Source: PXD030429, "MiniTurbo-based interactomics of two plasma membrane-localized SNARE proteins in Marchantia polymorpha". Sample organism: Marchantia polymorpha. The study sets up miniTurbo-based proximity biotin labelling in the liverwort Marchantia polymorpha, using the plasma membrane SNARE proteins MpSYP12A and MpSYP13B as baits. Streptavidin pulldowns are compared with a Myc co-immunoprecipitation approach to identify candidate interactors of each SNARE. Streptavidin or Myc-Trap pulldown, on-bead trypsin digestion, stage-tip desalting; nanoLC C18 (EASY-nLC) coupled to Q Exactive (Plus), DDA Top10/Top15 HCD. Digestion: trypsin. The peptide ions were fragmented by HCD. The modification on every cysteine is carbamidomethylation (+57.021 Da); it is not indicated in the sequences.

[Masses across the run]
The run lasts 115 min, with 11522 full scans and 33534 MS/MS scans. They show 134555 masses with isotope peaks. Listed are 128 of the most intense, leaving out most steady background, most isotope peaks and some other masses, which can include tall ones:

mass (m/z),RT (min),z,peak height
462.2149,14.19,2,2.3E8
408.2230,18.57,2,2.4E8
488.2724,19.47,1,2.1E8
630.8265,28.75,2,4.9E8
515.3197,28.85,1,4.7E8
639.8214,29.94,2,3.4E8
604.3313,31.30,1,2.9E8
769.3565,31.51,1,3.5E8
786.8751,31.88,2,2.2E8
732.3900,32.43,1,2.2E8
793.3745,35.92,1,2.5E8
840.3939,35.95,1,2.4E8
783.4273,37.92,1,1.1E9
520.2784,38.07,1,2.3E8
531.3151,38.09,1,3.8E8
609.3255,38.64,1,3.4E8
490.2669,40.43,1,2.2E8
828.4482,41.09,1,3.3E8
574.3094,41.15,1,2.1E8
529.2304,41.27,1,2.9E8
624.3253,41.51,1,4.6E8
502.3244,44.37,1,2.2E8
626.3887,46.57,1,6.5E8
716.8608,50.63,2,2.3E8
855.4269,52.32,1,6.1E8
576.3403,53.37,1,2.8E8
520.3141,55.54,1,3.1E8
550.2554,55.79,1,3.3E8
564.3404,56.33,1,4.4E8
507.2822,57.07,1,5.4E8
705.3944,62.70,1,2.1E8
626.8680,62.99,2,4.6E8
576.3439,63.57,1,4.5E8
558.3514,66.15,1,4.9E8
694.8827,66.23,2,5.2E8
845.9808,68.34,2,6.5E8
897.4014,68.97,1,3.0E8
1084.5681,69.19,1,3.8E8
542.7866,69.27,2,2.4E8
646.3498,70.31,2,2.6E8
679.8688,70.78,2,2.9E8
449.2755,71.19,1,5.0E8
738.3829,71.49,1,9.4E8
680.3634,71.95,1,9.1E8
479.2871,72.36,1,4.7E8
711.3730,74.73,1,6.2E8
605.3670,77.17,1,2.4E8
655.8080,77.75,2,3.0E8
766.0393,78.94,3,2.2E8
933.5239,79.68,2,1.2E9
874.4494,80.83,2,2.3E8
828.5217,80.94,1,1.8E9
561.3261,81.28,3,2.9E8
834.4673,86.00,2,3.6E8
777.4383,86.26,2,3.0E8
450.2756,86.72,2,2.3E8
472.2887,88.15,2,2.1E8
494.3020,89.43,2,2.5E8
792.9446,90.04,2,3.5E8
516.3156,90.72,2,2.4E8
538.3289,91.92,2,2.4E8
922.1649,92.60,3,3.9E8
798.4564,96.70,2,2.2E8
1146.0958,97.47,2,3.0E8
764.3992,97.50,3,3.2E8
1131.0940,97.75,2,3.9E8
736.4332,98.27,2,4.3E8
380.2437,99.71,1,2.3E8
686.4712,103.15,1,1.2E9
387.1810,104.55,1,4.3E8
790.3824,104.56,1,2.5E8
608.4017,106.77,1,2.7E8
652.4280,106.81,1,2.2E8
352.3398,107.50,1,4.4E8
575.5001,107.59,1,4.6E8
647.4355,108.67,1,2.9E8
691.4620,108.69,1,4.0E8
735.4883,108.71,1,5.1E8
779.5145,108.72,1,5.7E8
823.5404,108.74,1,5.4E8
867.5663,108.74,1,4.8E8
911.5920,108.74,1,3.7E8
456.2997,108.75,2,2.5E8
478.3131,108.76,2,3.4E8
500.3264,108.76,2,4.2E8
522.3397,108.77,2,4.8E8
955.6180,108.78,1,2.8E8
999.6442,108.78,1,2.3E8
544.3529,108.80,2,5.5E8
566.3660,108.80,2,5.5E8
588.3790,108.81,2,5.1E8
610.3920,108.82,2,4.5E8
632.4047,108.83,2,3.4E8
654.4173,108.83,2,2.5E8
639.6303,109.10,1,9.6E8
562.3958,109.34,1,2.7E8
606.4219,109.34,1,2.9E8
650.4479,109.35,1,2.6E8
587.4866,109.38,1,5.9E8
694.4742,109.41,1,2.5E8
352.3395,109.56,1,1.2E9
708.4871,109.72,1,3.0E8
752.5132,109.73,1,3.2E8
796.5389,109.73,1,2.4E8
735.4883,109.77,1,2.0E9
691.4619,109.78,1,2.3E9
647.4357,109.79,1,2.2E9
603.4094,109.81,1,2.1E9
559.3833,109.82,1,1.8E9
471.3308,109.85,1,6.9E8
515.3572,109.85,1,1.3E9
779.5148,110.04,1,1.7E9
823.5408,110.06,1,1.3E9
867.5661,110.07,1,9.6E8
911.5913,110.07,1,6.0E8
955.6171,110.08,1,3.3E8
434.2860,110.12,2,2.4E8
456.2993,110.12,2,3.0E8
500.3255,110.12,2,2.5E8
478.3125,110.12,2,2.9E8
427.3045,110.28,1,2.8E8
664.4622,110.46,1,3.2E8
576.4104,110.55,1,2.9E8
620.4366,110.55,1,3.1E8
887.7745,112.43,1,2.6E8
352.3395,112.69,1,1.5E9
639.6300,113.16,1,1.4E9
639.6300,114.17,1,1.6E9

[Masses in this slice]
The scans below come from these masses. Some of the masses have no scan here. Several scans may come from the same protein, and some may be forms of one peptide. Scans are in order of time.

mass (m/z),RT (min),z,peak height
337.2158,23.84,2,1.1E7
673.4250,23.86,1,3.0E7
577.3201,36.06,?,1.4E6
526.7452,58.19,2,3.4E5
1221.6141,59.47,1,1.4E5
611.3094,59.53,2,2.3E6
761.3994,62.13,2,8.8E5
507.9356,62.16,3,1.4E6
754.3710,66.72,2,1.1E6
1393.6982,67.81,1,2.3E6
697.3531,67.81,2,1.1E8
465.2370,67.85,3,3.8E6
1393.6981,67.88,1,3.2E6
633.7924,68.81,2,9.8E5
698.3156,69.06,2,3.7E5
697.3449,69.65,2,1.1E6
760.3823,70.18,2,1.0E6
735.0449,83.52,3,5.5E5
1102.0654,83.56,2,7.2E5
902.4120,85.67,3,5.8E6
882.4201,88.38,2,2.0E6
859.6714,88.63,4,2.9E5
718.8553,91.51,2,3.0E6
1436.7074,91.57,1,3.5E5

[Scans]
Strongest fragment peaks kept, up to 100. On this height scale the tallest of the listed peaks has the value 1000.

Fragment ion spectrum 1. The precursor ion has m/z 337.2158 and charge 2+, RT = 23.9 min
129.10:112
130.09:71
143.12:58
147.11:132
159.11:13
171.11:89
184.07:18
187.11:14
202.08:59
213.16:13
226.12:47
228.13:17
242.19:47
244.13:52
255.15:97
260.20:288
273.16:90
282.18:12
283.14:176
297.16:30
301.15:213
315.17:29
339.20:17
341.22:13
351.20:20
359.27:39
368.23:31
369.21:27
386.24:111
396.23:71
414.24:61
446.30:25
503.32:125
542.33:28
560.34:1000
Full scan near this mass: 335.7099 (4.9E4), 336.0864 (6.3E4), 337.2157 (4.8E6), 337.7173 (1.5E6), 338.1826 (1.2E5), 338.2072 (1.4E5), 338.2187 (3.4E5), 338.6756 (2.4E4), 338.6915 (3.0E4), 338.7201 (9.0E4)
Fragment matches:
* 129.10 = y1-18
* 130.09 = y1-17
* 143.12 = a2
* 147.11 = y1
* 159.11 = int(SV-28)
* 171.11 = b2
* 184.07 = int(GGS-18)
* 187.11 = int(SV)
* 202.08 = int(GGS)
* 213.16 = int(VL)
* 226.12 = int(GSV-18)
* 228.13 = b3
* 242.19 = y2-18
* 244.13 = int(GSV)
* 260.20 = y2
* 297.16 = b4-18
* 301.15 = int(GGSV)
* 315.17 = b4
* 359.27 = y3
* 386.24 = a5
* 396.23 = b5-18
* 414.24 = b5
* 446.30 = y4
* 503.32 = y5
* 542.33 = y6-18
* 560.34 = y6
Candidates:
  IGGSVLK, 0.99
Protein: C-CAP/cofactor C-like domain-containing protein (AXG93_613s1030, A0A176VNS2)

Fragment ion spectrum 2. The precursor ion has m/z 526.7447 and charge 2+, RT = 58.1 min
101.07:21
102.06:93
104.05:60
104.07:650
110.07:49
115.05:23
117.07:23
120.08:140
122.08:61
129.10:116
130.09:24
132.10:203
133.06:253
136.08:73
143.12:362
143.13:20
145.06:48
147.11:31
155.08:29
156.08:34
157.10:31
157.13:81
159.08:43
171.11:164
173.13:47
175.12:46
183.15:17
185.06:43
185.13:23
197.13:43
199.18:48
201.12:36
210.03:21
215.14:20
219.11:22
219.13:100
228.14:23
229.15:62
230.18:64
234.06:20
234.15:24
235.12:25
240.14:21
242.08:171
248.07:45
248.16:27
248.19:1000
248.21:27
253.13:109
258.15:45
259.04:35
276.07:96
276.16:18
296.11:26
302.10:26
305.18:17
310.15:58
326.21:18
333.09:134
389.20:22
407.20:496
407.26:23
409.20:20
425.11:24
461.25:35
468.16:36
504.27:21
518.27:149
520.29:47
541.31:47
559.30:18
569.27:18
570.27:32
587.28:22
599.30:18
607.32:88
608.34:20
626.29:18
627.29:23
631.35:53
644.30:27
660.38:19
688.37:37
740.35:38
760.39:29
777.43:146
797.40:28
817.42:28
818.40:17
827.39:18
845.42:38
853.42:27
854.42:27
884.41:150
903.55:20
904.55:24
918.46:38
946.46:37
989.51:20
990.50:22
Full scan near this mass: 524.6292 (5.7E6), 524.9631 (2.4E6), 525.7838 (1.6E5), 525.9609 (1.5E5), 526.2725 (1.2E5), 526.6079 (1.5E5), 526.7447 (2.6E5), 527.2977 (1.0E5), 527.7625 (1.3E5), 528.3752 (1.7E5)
Fragment matches:
* 110.07 = imm H
* 156.08 = y1
* 235.12 = y2-18
* 248.07 = a2
* 253.13 = y2
* 276.07 = b2
* 310.15 = y3
* 333.09 = b3
* 389.20 = y4-18
* 407.20 = y4
* 520.29 = y5
* 607.32 = y6
* 777.43 = y8
Candidates:
  DCGLSLPGPH, 0.99
Protein: C-CAP/cofactor C-like domain-containing protein (AXG93_613s1030, A0A176VNS2)

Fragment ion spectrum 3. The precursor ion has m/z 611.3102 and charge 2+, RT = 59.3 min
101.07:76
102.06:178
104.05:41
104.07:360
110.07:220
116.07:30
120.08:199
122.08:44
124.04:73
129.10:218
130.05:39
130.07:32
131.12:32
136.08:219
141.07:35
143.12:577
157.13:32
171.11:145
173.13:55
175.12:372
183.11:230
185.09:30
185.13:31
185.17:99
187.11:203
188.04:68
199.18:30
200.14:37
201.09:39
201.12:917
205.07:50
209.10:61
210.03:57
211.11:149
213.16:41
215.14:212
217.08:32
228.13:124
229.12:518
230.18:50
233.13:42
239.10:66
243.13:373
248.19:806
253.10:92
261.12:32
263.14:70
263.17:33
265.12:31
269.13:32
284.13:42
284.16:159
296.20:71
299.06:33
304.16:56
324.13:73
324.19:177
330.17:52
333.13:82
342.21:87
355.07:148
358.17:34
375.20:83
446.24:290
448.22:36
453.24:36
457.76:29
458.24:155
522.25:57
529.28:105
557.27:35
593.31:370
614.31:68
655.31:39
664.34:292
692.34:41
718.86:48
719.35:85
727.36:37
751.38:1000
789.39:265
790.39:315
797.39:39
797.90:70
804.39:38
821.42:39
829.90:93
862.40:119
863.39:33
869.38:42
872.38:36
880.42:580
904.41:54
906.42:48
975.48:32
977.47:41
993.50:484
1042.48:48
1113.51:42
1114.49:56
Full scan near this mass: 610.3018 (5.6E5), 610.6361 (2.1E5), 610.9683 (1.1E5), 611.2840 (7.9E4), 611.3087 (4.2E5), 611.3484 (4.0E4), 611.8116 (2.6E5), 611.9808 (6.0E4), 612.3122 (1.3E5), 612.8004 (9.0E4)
Fragment matches:
* 102.06 = a1
* 120.08 = imm F
* 175.12 = y1
* 185.17 = int(VL-28)
* 201.09 = int(AE)
* 201.12 = a2
* 211.11 = b2-18
* 213.16 = int(VL)
* 215.14 = int(LE-28)
* 217.08 = int(ES)
* 229.12 = b2
* 243.13 = int(LE)
* 304.16 = y2
* 324.19 = b3-18
* 330.17 = int(LES)
* 342.21 = b3
* 375.20 = y3
* 446.24 = y4
* 453.24 = b4-18
* 593.31 = y5
* 664.34 = y6
* 751.38 = y7
* 862.40 = y8-18
* 863.39 = y8-17
* 880.42 = y8
* 993.50 = y9
Candidates:
  EVLESAFAAER, 0.99
Protein: C-CAP/cofactor C-like domain-containing protein (AXG93_613s1030, A0A176VNS2)

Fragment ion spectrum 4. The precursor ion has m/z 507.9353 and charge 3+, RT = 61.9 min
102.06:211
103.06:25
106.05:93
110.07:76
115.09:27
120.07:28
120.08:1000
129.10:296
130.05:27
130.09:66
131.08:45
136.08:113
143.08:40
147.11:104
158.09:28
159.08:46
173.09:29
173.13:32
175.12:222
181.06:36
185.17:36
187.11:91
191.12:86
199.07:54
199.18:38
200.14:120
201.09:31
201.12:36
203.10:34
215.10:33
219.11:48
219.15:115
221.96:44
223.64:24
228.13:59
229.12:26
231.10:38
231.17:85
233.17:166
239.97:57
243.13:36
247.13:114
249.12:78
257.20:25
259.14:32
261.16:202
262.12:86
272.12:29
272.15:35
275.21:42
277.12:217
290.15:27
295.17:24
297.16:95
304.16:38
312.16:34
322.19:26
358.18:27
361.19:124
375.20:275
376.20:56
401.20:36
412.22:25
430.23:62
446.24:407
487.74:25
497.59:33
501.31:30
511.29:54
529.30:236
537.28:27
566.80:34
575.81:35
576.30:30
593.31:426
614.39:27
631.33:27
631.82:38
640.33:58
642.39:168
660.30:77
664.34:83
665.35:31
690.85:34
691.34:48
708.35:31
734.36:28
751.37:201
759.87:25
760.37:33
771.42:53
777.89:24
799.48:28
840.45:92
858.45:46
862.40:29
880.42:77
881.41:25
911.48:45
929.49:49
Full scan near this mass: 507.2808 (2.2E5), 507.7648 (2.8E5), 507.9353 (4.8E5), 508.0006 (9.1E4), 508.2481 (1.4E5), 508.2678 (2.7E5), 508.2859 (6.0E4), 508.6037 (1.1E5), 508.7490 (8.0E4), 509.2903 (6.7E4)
Against scan 3, the neutral mass is about 300.18 Da heavier. The peaks in common include that scan's y1, y2, y3, y4, y5, y6, y7 and y8. Shifted by that mass: scan 3's b2 to 529.30 (b5 here), b3 to 642.39 (b6 here).
Fragment matches:
* 102.06 = imm E
* 115.09 = int(AA-28)
* 120.08 = imm F
* 131.08 = int(SA-28)
* 143.08 = int(AA)
* 158.09 = y1-17
* 159.08 = int(SA)
* 173.09 = int(AT)
* 175.12 = y1
* 191.12 = int(AF-28)
* 200.14 = b2
* 201.09 = int(AE)
* 201.12 = int(EV-28)
* 203.10 = int(TE-28)
* 215.10 = y4-17^2+
* 219.11 = int(AF)
* 229.12 = int(EV)
* 231.10 = int(TE)
* 243.13 = int(LE)
* 272.12 = int(AAE)
* 290.15 = int(AFA)
* 297.16 = y5^2+
* 304.16 = y2
* 358.18 = y3-17
* 361.19 = int(AFAA)
* 375.20 = y3
* 376.20 = y7^2+
* 401.20 = int(ATEV)
* 412.22 = b4-18
* 430.23 = b4
* 446.24 = y4
* 501.31 = a5
* 511.29 = b5-18
* 529.30 = b5
* 593.31 = y5
* 614.39 = a6
* 642.39 = b6
* 664.34 = y6
* 751.37 = y7
* 771.42 = b7
* 840.45 = b8-18
* 858.45 = b8
* 862.40 = y8-18
* 880.42 = y8
* 911.48 = b9-18
* 929.49 = b9
Candidates:
  KATEVLESAFAAER, 0.99
Protein: C-CAP/cofactor C-like domain-containing protein (AXG93_613s1030, A0A176VNS2)

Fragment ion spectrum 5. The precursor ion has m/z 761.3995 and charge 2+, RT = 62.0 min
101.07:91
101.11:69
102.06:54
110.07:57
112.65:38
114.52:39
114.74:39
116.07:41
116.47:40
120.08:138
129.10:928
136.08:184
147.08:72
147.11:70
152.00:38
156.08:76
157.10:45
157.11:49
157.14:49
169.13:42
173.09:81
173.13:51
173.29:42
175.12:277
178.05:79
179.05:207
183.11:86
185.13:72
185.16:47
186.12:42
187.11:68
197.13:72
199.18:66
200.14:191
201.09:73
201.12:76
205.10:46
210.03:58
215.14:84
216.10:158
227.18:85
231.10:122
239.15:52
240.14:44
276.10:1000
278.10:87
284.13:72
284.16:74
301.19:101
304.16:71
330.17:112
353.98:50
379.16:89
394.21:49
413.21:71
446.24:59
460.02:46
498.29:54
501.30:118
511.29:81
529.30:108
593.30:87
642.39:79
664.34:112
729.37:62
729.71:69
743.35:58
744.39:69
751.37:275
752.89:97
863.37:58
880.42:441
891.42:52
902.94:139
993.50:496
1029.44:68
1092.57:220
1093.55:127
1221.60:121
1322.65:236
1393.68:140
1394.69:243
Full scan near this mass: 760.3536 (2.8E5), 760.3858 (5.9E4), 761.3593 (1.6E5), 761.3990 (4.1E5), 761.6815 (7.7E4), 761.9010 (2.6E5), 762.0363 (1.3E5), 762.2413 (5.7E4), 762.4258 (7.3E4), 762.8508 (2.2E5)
The same neutral mass as scan 4, in a different charge state and at about the same time. Recurring here: scan 4's b6, y1, y2, y4, y5, y6, y7 and y8.
Fragment matches:
* 101.11 = a1
* 102.06 = imm E
* 120.08 = imm F
* 157.11 = y1-18
* 175.12 = y1
* 183.11 = b2-17
* 200.14 = b2
* 284.16 = b3-17
* 301.19 = b3
* 304.16 = y2
* 330.17 = int(TEV)
* 413.21 = b4-17
* 446.24 = y4
* 501.30 = a5
* 511.29 = b5-18
* 529.30 = b5
* 593.30 = y5
* 642.39 = b6
* 664.34 = y6
* 751.37 = y7
* 752.89 = p-17^2+
* 880.42 = y8
* 993.50 = y9
* 1092.57 = y10
* 1221.60 = y11
* 1322.65 = y12
* 1393.68 = y13
Candidates:
  KATEVLESAFAAER, 0.99
Protein: C-CAP/cofactor C-like domain-containing protein (AXG93_613s1030, A0A176VNS2)

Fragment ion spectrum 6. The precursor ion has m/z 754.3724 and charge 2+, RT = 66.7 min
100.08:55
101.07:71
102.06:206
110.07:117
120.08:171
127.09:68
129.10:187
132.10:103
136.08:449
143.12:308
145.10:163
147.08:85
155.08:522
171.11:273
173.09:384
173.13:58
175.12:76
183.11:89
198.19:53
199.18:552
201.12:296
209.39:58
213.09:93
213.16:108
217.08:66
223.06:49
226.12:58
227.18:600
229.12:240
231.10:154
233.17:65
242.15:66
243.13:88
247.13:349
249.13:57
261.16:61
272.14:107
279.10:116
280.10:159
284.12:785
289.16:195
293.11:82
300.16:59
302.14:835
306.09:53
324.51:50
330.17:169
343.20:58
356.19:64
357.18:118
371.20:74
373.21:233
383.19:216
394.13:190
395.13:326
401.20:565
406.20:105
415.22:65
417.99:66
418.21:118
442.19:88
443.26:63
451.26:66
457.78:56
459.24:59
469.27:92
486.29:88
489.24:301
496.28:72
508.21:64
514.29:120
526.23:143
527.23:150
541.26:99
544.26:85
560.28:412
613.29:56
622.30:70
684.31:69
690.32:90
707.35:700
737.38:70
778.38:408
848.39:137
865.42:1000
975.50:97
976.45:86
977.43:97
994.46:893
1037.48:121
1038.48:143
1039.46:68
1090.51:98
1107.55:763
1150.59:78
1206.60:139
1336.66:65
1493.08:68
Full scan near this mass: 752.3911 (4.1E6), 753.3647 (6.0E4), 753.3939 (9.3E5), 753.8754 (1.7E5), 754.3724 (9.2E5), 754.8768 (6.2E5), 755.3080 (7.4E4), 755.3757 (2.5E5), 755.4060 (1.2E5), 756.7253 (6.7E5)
Fragment matches:
* 102.06 = imm E
* 120.08 = imm F
* 145.10 = a2
* 155.08 = b2-18
* 173.09 = b2
* 201.12 = int(EV-28)
* 213.09 = int(TE-18)
* 213.16 = int(VL)
* 217.08 = int(ES)
* 229.12 = int(EV)
* 231.10 = int(TE)
* 243.13 = int(LE)
* 272.14 = y2-17
* 284.12 = b3-18
* 289.16 = y2
* 302.14 = b3
* 330.17 = int(TEV)
* 373.21 = a4
* 383.19 = b4-18
* 401.20 = b4
* 418.21 = y3
* 486.29 = a5
* 489.24 = y4
* 496.28 = b5-18
* 514.29 = b5
* 560.28 = y5
* 690.32 = y6-17
* 707.35 = y6
* 778.38 = y7
* 848.39 = y8-17
* 865.42 = y8
* 976.45 = y9-18
* 977.43 = y9-17
* 994.46 = y9
* 1090.51 = y10-17
* 1107.55 = y10
* 1206.60 = y11
Candidates:
  ATEVLESAFAAERN, 0.99
Protein: C-CAP/cofactor C-like domain-containing protein (AXG93_613s1030, A0A176VNS2)

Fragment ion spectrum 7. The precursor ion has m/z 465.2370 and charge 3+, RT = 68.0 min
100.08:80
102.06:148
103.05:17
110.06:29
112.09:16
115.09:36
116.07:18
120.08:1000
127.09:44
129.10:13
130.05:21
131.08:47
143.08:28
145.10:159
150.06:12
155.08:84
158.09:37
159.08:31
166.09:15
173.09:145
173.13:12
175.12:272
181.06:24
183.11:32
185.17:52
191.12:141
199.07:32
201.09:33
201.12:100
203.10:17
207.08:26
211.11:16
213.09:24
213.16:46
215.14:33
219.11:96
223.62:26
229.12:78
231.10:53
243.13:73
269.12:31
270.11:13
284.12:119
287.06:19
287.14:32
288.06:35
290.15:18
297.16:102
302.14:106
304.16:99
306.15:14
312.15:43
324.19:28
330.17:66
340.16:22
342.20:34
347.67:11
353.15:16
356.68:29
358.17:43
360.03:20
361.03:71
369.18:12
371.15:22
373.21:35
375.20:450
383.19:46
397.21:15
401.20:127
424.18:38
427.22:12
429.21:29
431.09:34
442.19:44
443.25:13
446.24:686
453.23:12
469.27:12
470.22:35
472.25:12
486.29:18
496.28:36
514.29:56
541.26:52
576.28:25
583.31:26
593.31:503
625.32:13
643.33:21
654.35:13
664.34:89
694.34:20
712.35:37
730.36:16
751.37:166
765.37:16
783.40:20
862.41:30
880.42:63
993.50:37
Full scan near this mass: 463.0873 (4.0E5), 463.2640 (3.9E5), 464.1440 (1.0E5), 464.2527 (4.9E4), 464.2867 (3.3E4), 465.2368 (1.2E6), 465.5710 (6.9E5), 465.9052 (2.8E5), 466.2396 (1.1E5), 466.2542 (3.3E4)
Compared with scan 6, this peptide measures about 114.04 Da lighter. The peaks in common include scan 6's b2, b3, b4 and b5. Shifted by that mass: that scan's y2 to 175.12 (y1 here), y3 to 304.16 (y2 here), y4 to 375.20 (y3 here), y5 to 446.24 (y4 here), y6 to 593.31 (y5 here).
Fragment matches:
* 102.06 = imm E
* 112.09 = imm R-17
* 115.09 = int(AA-28)
* 120.08 = imm F
* 131.08 = int(SA-28)
* 143.08 = int(AA)
* 145.10 = a2
* 155.08 = b2-18
* 158.09 = y1-17
* 159.08 = int(SA)
* 173.09 = b2
* 175.12 = y1
* 185.17 = int(VL-28)
* 191.12 = int(AF-28)
* 201.09 = int(AE)
* 201.12 = int(EV-28)
* 203.10 = int(TE-28)
* 211.11 = int(EV-18)
* 213.09 = int(TE-18)
* 213.16 = int(VL)
* 215.14 = int(LE-28)
* 219.11 = int(AF)
* 223.62 = y4^2+
* 229.12 = int(EV)
* 231.10 = int(TE)
* 243.13 = int(LE)
* 284.12 = b3-18
* 287.14 = y2-17
* 290.15 = int(AFA)
* 297.16 = y5^2+
* 302.14 = b3
* 304.16 = y2
* 306.15 = int(SAF)
* 312.15 = int(TEV-18)
* 324.19 = int(EVL-18)
* 330.17 = int(TEV)
* 342.20 = int(EVL)
* 358.17 = y3-17
* 373.21 = a4
* 375.20 = y3
* 383.19 = b4-18
* 401.20 = b4
* 429.21 = y4-17
* 443.25 = int(TEVL)
* 446.24 = y4
* 486.29 = a5
* 496.28 = b5-18
* 514.29 = b5
* 576.28 = y5-17
* 593.31 = y5
* 625.32 = b6-18
* 643.33 = b6
* 664.34 = y6
* 712.35 = b7-18
* 730.36 = b7
* 751.37 = y7
* 783.40 = b8-18
* 862.41 = y8-18
* 880.42 = y8
* 993.50 = y9
Candidates:
  ATEVLESAFAAER, 0.99
Protein: C-CAP/cofactor C-like domain-containing protein (AXG93_613s1030, A0A176VNS2)

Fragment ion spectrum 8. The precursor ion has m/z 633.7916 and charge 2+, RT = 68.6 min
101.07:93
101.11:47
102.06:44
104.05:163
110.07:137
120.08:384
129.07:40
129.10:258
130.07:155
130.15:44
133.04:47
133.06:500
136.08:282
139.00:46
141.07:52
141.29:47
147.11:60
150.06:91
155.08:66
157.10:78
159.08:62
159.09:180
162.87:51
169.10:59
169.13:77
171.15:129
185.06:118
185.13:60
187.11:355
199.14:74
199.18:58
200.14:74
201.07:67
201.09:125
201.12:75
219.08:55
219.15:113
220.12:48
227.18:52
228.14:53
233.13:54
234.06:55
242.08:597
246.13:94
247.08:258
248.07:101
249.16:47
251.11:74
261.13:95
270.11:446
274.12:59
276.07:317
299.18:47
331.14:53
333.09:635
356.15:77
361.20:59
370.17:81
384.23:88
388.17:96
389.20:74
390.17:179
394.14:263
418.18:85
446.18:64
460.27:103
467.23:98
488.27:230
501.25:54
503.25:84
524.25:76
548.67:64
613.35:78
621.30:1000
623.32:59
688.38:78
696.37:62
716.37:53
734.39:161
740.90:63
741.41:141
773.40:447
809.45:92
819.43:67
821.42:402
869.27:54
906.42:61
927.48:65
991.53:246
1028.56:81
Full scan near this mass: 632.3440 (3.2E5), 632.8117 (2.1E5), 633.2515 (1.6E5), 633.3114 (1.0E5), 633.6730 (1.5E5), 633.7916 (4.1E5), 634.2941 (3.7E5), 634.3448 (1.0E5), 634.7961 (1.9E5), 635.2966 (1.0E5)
Compared with scan 2, this peptide measures about 214.09 Da heavier. The peaks in common include scan 2's b2 and b3. Moved by the same mass: that scan's y1 to 370.17 (y3 here), y2 to 467.23 (y4 here), y3 to 524.25 (y5 here), y4 to 621.30 (y6 here), y5 to 734.39 (y7 here).
Fragment matches:
* 110.07 = imm H
* 133.04 = imm C(cam)
* 248.07 = a2
* 276.07 = b2
* 331.14 = int(CGL)
* 333.09 = b3
* 370.17 = y3
* 389.20 = int(PGPH)
* 418.18 = a4
* 446.18 = b4
* 467.23 = y4
* 488.27 = int(PGPHV)
* 524.25 = y5
* 621.30 = y6
* 716.37 = y7-18
* 734.39 = y7
* 821.42 = y8
* 991.53 = y10
Candidates:
  DCGLSLPGPHVD, 0.99
Protein: C-CAP/cofactor C-like domain-containing protein (AXG93_613s1030, A0A176VNS2)

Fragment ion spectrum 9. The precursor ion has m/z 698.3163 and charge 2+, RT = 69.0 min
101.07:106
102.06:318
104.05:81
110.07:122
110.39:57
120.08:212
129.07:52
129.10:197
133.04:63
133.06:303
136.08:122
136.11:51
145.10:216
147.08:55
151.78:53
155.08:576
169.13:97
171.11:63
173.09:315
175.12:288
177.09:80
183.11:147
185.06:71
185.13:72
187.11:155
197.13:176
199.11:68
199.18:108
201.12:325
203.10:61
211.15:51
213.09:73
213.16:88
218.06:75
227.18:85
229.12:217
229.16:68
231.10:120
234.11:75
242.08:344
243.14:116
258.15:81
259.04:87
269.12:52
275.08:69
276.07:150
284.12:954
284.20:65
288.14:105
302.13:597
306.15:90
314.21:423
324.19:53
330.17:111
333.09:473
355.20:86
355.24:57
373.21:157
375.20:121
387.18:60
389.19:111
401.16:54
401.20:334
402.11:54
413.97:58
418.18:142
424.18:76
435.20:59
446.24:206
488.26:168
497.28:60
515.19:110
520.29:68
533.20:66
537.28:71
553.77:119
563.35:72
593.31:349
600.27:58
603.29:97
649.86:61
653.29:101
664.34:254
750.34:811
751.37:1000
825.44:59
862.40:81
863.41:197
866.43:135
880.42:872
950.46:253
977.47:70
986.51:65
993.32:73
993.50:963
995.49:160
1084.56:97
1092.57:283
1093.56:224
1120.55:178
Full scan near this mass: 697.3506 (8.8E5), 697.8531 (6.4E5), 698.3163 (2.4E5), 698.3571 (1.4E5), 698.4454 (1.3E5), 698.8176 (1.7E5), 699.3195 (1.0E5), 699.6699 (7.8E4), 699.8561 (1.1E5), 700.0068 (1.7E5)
Relative to scan 8, this peptide measures about 129.05 Da heavier. Recurring here: scan 8's b2 and b3. Moved by the same mass: that scan's y5 to 653.29 (y6 here), y6 to 750.34 (y7 here), y8 to 950.46 (y9 here).
Fragment matches:
* 102.06 = imm E
* 110.07 = imm H
* 133.04 = imm C(cam)
* 276.07 = b2
* 333.09 = b3
* 515.19 = b5-18
* 533.20 = b5
* 653.29 = y6
* 750.34 = y7
* 863.41 = y8
* 950.46 = y9
* 1120.55 = y11
Candidates:
  DCGLSLPGPHVDE, 0.80
Protein: C-CAP/cofactor C-like domain-containing protein (AXG93_613s1030, A0A176VNS2), if the peptide is right

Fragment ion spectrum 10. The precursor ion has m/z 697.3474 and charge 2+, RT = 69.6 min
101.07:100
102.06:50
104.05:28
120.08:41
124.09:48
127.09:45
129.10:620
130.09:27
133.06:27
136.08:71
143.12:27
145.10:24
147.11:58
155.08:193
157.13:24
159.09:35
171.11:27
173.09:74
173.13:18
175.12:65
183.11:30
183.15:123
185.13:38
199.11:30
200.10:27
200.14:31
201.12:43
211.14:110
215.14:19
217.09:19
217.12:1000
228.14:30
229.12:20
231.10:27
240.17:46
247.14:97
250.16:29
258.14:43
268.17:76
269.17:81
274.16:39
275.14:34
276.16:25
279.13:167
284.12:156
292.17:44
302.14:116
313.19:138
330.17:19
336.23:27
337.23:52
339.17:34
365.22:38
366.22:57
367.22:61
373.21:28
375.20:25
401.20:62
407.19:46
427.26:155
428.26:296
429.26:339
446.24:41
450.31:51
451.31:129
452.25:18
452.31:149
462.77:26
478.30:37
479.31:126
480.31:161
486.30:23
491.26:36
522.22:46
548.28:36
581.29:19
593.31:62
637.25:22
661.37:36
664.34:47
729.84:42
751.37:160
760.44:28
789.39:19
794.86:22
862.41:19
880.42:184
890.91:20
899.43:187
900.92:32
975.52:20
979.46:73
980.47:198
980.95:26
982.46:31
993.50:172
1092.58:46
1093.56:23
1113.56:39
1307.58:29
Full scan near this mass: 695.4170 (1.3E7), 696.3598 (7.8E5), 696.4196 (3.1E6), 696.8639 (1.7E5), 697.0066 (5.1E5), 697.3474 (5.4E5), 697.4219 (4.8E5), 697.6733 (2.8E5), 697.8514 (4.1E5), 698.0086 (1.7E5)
The same neutral mass as scan 7, at another charge, but 2 min later. Recurring here: that scan's y1, y3, y4, y5, y6, y7, y8 and y9.
Fragment matches:
* 102.06 = imm E
* 120.08 = imm F
* 145.10 = a2
* 155.08 = b2-18
* 173.09 = b2
* 175.12 = y1
* 284.12 = b3-18
* 302.14 = b3
* 373.21 = a4
* 375.20 = y3
* 401.20 = b4
* 446.24 = y4
* 593.31 = y5
* 664.34 = y6
* 751.37 = y7
* 862.41 = y8-18
* 880.42 = y8
* 993.50 = y9
* 1092.58 = y10
Candidates:
  ATEVLESAFAAER, 0.90
Protein: C-CAP/cofactor C-like domain-containing protein (AXG93_613s1030, A0A176VNS2)

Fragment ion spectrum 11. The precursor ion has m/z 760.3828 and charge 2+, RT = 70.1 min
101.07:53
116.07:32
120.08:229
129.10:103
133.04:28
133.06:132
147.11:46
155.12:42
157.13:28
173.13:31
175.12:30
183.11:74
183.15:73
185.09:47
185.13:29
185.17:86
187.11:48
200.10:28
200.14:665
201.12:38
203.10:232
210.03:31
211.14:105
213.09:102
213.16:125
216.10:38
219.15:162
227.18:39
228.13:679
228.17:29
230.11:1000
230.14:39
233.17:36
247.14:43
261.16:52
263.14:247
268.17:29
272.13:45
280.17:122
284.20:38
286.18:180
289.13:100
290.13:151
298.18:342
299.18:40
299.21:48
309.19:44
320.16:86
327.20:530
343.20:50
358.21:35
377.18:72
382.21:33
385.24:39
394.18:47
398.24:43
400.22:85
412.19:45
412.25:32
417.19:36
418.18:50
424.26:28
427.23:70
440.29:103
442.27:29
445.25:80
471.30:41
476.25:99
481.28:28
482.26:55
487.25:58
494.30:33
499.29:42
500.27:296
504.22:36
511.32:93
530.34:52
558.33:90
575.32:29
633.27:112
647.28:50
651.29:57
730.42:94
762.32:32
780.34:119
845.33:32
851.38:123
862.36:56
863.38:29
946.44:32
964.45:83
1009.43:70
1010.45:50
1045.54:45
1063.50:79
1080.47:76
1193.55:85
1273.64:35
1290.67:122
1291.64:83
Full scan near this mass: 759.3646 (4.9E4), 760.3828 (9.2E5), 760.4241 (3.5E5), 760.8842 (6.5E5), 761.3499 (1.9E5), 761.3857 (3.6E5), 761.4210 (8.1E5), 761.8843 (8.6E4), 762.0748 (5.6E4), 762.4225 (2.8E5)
Fragment matches:
* 101.07 = imm Q
* 120.08 = imm F
* 133.04 = imm C(cam)
* 133.06 = y1
* 157.13 = int(LA-28)
* 185.13 = int(LA)
* 185.17 = int(IV-28)
* 200.14 = a2
* 213.09 = y2-17
* 213.16 = int(IV)
* 216.10 = int(SQ)
* 228.13 = b2
* 230.11 = y2
* 284.20 = int(VLA)
* 289.13 = int(CK)
* 299.21 = a3
* 309.19 = b3-18
* 327.20 = b3
* 417.19 = int(QCK)
* 418.18 = int(CKE)
* 440.29 = b4
* 487.25 = y4
* 494.30 = b5-17
* 504.22 = int(SQCK)
* 511.32 = b5
* 647.28 = y5
* 862.36 = y7
* 1009.43 = y8
* 1080.47 = y9
* 1193.55 = y10
* 1273.64 = b11-17
Candidates:
  NIVLAFSQCKEPN, 0.99
Protein: C-CAP/cofactor C-like domain-containing protein (AXG93_613s1030, A0A176VNS2)

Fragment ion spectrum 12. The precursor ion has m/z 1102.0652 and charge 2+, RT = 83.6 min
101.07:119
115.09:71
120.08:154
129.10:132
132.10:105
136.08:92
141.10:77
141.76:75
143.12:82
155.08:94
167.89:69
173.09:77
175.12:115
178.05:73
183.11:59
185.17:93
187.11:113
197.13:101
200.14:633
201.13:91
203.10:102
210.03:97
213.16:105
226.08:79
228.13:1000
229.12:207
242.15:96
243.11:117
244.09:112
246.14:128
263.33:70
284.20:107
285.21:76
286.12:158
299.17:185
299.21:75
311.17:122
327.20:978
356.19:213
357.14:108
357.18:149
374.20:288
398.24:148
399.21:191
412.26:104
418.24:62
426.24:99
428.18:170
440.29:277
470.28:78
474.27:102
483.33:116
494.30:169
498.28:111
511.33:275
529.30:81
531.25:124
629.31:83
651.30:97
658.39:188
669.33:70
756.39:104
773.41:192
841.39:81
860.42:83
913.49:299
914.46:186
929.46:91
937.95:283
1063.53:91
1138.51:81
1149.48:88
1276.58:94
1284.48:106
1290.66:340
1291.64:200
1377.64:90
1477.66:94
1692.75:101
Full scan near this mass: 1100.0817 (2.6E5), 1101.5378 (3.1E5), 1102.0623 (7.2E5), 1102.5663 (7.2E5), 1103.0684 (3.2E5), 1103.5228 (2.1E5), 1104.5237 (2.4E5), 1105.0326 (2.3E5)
Relative to scan 11, this peptide measures about 683.36 Da heavier. Shared peaks include that scan's b2, b3, b4 and b5.
Fragment matches:
* 101.07 = imm Q
* 120.08 = imm F
* 132.10 = y1
* 185.17 = int(IV-28)
* 200.14 = a2
* 213.16 = int(IV)
* 228.13 = b2
* 229.12 = y2-17
* 242.15 = int(LQ)
* 243.11 = int(QN)
* 246.14 = y2
* 284.20 = int(VLA)
* 299.17 = int(GLQ)
* 299.21 = a3
* 327.20 = b3
* 356.19 = y3-18
* 357.18 = y3-17
* 374.20 = y3
* 428.18 = int(EPNS)
* 440.29 = b4
* 483.33 = a5
* 494.30 = b5-17
* 511.33 = b5
* 658.39 = b6
* 1290.66 = b11
Candidates:
  NIVLAFSQCKEPNSAGLQNL, 0.90
Protein: C-CAP/cofactor C-like domain-containing protein (AXG93_613s1030, A0A176VNS2)

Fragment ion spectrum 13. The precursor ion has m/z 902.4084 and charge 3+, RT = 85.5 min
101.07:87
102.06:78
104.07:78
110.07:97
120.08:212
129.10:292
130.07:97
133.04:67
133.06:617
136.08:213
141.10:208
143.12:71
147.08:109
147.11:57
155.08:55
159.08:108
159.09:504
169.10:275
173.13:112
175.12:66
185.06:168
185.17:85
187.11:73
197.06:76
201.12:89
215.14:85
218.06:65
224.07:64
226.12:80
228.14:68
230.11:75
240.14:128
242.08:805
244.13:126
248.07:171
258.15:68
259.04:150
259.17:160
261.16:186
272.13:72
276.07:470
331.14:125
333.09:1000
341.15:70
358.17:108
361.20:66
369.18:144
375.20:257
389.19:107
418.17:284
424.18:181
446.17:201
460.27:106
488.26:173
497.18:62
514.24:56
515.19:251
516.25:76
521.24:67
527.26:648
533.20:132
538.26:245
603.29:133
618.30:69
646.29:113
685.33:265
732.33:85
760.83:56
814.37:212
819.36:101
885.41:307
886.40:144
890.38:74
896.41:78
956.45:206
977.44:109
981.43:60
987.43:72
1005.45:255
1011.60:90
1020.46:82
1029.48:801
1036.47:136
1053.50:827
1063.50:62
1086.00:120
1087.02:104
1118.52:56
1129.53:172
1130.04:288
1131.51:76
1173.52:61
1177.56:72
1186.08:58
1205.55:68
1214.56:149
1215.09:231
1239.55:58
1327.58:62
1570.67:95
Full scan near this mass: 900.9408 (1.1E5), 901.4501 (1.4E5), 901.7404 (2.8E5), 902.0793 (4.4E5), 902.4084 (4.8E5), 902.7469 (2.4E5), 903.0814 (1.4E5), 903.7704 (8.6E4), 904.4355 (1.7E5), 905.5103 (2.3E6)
Fragment matches:
* 102.06 = imm E
* 110.07 = imm H
* 120.08 = imm F
* 129.10 = y1-18
* 133.04 = imm C(cam)
* 136.08 = imm Y
* 141.10 = int(PA-28)
* 147.11 = y1
* 155.08 = int(PG)
* 159.09 = imm W
* 169.10 = int(PA)
* 173.13 = int(LS-28)
* 201.12 = int(LS)
* 218.06 = int(CG)
* 240.14 = int(PAA)
* 244.13 = y2-17
* 248.07 = a2
* 258.15 = int(GLS)
* 261.16 = y2
* 272.13 = int(AAE)
* 276.07 = b2
* 331.14 = int(CGL)
* 333.09 = b3
* 358.17 = y3-17
* 369.18 = int(PAAE)
* 375.20 = y3
* 389.19 = int(PGPH)
* 418.17 = a4
* 446.17 = b4
* 488.26 = int(PGPHV)
* 515.19 = b5-18
* 521.24 = y4-17
* 527.26 = y9^2+
* 533.20 = b5
* 538.26 = y4
* 603.29 = int(PGPHVD)
* 618.30 = a6
* 646.29 = b6
* 685.33 = y5
* 814.37 = y6
* 885.41 = y7
* 956.45 = y8
* 1020.46 = y18-18^2+
* 1029.48 = y18^2+
* 1036.47 = y9-17
* 1053.50 = y9
* 1086.00 = y19^2+
* 1129.53 = y20^2+
* 1130.04 = y20^2+ isotope
* 1177.56 = y21-17^2+
* 1186.08 = y21^2+
* 1570.67 = y13
Candidates:
  DCGLSLPGPHVDESWPAAEFYNNK via the M+2 peak, 0.99
Protein: C-CAP/cofactor C-like domain-containing protein (AXG93_613s1030, A0A176VNS2)

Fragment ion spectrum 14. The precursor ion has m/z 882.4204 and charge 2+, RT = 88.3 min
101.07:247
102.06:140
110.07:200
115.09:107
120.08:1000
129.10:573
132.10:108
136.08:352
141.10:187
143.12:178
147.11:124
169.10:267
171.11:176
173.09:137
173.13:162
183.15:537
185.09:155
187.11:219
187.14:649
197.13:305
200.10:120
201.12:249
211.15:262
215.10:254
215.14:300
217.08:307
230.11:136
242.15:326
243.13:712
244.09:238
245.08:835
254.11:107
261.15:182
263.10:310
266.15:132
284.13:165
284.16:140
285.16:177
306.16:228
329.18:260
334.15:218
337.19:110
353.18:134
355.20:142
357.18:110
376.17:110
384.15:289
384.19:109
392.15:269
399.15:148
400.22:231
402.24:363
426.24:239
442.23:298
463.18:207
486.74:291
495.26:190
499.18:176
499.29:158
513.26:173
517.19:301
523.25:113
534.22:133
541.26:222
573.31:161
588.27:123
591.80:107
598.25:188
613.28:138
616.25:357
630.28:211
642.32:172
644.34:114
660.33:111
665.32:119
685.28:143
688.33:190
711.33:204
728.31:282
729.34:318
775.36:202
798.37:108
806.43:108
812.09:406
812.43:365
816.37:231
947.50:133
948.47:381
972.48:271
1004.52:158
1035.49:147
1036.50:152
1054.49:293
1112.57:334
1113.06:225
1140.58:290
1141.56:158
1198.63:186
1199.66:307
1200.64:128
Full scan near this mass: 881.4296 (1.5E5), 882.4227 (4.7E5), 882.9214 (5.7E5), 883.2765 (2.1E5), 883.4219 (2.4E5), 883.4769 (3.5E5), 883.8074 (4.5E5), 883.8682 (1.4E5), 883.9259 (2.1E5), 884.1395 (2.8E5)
Fragment matches:
* 102.06 = imm E
* 120.08 = imm F
* 132.10 = y1
* 187.11 = a2
* 215.10 = b2
* 242.15 = int(GAI)
* 243.13 = y2-18
* 244.09 = int(ADG)
* 261.15 = y2
* 266.15 = int(PSV-18)
* 284.13 = b3-18
* 284.16 = int(PSV)
* 329.18 = int(GAIS)
* 355.20 = int(PSVA)
* 357.18 = int(DGAI)
* 376.17 = y3
* 392.15 = int(FDE)
* 426.24 = int(PSVAA)
* 463.18 = int(AFDE)
* 523.25 = y4
* 573.31 = int(PSVAAF)
* 588.27 = a7
* 598.25 = b7-18
* 616.25 = b7
* 665.32 = y6
* 711.33 = b8-18
* 729.34 = b8
* 798.37 = b9-18
* 816.37 = b9
* 948.47 = y9
* 1035.49 = y10
* 1036.50 = y10 isotope
Candidates:
  VDSADGAISPSVAAFDEL, 0.99
Protein: C-CAP/cofactor C-like domain-containing protein (AXG93_613s1030, A0A176VNS2)

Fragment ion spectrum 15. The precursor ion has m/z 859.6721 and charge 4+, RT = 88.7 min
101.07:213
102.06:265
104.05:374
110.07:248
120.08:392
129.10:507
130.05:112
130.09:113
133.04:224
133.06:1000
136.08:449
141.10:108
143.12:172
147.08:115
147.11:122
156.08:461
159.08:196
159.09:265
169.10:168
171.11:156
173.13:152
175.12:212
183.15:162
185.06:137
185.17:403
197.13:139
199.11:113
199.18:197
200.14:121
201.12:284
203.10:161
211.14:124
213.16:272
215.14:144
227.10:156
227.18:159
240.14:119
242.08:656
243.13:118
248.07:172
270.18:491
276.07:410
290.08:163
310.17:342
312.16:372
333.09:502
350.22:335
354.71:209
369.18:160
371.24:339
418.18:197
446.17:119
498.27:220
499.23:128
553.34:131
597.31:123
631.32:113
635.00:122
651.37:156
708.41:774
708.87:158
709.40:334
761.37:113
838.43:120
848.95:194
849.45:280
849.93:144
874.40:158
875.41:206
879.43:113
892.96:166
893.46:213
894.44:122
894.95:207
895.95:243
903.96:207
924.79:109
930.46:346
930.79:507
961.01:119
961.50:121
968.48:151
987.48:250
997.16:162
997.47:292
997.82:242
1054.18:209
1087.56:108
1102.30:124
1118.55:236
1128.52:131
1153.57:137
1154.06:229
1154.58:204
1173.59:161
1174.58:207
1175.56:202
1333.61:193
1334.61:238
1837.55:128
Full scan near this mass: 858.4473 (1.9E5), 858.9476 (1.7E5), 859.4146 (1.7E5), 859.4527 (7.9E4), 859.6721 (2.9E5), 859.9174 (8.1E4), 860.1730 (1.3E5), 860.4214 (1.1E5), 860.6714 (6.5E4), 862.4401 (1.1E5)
Fragment matches:
* 102.06 = imm E
* 110.07 = imm H
* 120.08 = imm F
* 129.10 = y1-18
* 130.09 = y1-17
* 133.04 = imm C(cam)
* 136.08 = imm Y
* 147.08 = y2-17^2+
* 147.11 = y1
* 159.09 = imm W
* 240.14 = int(PAA)
* 248.07 = a2
* 276.07 = b2
* 310.17 = y2
* 333.09 = b3
* 369.18 = int(PAAE)
* 418.18 = a4
* 446.17 = b4
* 651.37 = y5
* 708.87 = y11^2+
* 874.40 = b16^2+
* 892.96 = y15^2+
* 893.46 = y15^2+ isotope
* 930.46 = y24^3+
* 997.16 = y26^3+
* 1334.61 = b24-17^2+
Candidates:
  DCGLSLPGPHVDESWPAAEFYNNKVLVEYK via the M+1 peak, 0.90
Protein: C-CAP/cofactor C-like domain-containing protein (AXG93_613s1030, A0A176VNS2)

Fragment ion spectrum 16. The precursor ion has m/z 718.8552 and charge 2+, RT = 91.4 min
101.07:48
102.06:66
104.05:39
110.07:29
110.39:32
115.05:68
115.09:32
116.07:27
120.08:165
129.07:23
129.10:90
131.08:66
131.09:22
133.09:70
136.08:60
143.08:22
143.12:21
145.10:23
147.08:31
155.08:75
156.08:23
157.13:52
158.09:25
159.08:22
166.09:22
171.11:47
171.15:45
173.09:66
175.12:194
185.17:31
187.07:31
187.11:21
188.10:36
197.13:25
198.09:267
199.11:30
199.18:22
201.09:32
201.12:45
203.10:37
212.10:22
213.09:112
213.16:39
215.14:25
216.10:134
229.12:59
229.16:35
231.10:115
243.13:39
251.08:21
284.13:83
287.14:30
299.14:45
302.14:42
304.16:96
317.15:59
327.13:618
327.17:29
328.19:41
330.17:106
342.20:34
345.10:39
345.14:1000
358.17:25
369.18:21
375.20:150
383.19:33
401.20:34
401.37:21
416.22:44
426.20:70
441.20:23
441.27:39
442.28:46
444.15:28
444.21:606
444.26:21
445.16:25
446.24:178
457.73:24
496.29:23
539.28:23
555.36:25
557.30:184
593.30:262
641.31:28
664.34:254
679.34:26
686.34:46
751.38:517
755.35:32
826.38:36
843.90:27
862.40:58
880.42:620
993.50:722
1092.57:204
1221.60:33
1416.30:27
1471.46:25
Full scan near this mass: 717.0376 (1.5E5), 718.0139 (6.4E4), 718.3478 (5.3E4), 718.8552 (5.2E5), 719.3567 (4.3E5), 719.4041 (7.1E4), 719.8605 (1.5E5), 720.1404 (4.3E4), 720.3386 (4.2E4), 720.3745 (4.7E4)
Compared with scan 7, the neutral mass is about 43.01 Da heavier. Shared peaks include that scan's y2, y3, y4, y5, y6, y7, y8 and y9. Moved by the same mass: scan 7's b2 to 216.10, b3 to 345.14, b4 to 444.21, b5 to 557.30, b6 to 686.34.
Fragment matches:
* 102.06 = imm E
* 115.05 = b1
* 115.09 = int(AA-28)
* 120.08 = imm F
* 131.08 = int(SA-28)
* 143.08 = int(AA)
* 158.09 = y1-17
* 159.08 = int(SA)
* 173.09 = int(AE-28)
* 175.12 = y1
* 185.17 = int(VL-28)
* 188.10 = a2
* 198.09 = b2-18
* 201.09 = int(AE)
* 201.12 = int(EV-28)
* 203.10 = int(TE-28)
* 213.09 = int(TE-18)
* 213.16 = int(VL)
* 215.14 = int(LE-28)
* 216.10 = b2
* 229.12 = int(EV)
* 231.10 = int(TE)
* 243.13 = int(LE)
* 287.14 = y2-17
* 304.16 = y2
* 317.15 = a3
* 327.13 = b3-18
* 330.17 = int(TEV)
* 342.20 = int(EVL)
* 345.14 = b3
* 358.17 = y3-17
* 375.20 = y3
* 401.20 = int(LESA)
* 416.22 = a4
* 426.20 = b4-18
* 444.21 = b4
* 446.24 = y4
* 557.30 = b5
* 593.30 = y5
* 664.34 = y6
* 686.34 = b6
* 751.38 = y7
* 862.40 = y8-18
* 880.42 = y8
* 993.50 = y9
* 1092.57 = y10
Candidates:
  (carb)-ATEVLESAFAAER, 0.85
Protein: C-CAP/cofactor C-like domain-containing protein (AXG93_613s1030, A0A176VNS2)

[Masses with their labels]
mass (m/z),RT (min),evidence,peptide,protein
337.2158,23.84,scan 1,IGGSVLK,C-CAP/cofactor C-like domain-containing protein (A0A176VNS2)
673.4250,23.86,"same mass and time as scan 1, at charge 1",IGGSVLK,C-CAP/cofactor C-like domain-containing protein (A0A176VNS2)
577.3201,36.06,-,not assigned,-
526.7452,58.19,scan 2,DCGLSLPGPH,C-CAP/cofactor C-like domain-containing protein (A0A176VNS2)
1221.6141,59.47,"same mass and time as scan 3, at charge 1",EVLESAFAAER,C-CAP/cofactor C-like domain-containing protein (A0A176VNS2)
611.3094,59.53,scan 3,EVLESAFAAER,C-CAP/cofactor C-like domain-containing protein (A0A176VNS2)
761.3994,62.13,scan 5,KATEVLESAFAAER,C-CAP/cofactor C-like domain-containing protein (A0A176VNS2)
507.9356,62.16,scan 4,KATEVLESAFAAER,C-CAP/cofactor C-like domain-containing protein (A0A176VNS2)
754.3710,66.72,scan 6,ATEVLESAFAAERN,C-CAP/cofactor C-like domain-containing protein (A0A176VNS2)
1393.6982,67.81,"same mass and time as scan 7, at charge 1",ATEVLESAFAAER,C-CAP/cofactor C-like domain-containing protein (A0A176VNS2)
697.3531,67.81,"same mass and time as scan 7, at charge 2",ATEVLESAFAAER,C-CAP/cofactor C-like domain-containing protein (A0A176VNS2)
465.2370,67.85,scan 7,ATEVLESAFAAER,C-CAP/cofactor C-like domain-containing protein (A0A176VNS2)
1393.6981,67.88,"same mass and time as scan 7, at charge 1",ATEVLESAFAAER,C-CAP/cofactor C-like domain-containing protein (A0A176VNS2)
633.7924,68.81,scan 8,DCGLSLPGPHVD,C-CAP/cofactor C-like domain-containing protein (A0A176VNS2)
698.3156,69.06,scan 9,DCGLSLPGPHVDE (uncertain),"C-CAP/cofactor C-like domain-containing protein (A0A176VNS2), if the peptide is right"
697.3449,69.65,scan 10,ATEVLESAFAAER,C-CAP/cofactor C-like domain-containing protein (A0A176VNS2)
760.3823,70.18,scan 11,NIVLAFSQCKEPN,C-CAP/cofactor C-like domain-containing protein (A0A176VNS2)
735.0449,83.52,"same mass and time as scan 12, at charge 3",NIVLAFSQCKEPNSAGLQNL,C-CAP/cofactor C-like domain-containing protein (A0A176VNS2)
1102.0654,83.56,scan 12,NIVLAFSQCKEPNSAGLQNL,C-CAP/cofactor C-like domain-containing protein (A0A176VNS2)
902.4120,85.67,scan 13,DCGLSLPGPHVDESWPAAEFYNNK via the M+2 peak,C-CAP/cofactor C-like domain-containing protein (A0A176VNS2)
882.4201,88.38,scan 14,VDSADGAISPSVAAFDEL,C-CAP/cofactor C-like domain-containing protein (A0A176VNS2)
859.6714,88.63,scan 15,DCGLSLPGPHVDESWPAAEFYNNKVLVEYK via the M+1 peak,C-CAP/cofactor C-like domain-containing protein (A0A176VNS2)
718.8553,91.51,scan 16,(carb)-ATEVLESAFAAER,C-CAP/cofactor C-like domain-containing protein (A0A176VNS2)
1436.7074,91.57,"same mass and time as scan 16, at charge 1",(carb)-ATEVLESAFAAER,C-CAP/cofactor C-like domain-containing protein (A0A176VNS2)

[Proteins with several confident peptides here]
- Scans 1, 2, 3, 4, 5, 6, 7, 8, 10, 11, 12, 13, 14, 15 and 16: 12 peptides of C-CAP/cofactor C-like domain-containing protein (AXG93_613s1030, A0A176VNS2). These scans cover residues 54-71, 86-125 and 170-199 of its 520 residues. Scan 9 may belong here too.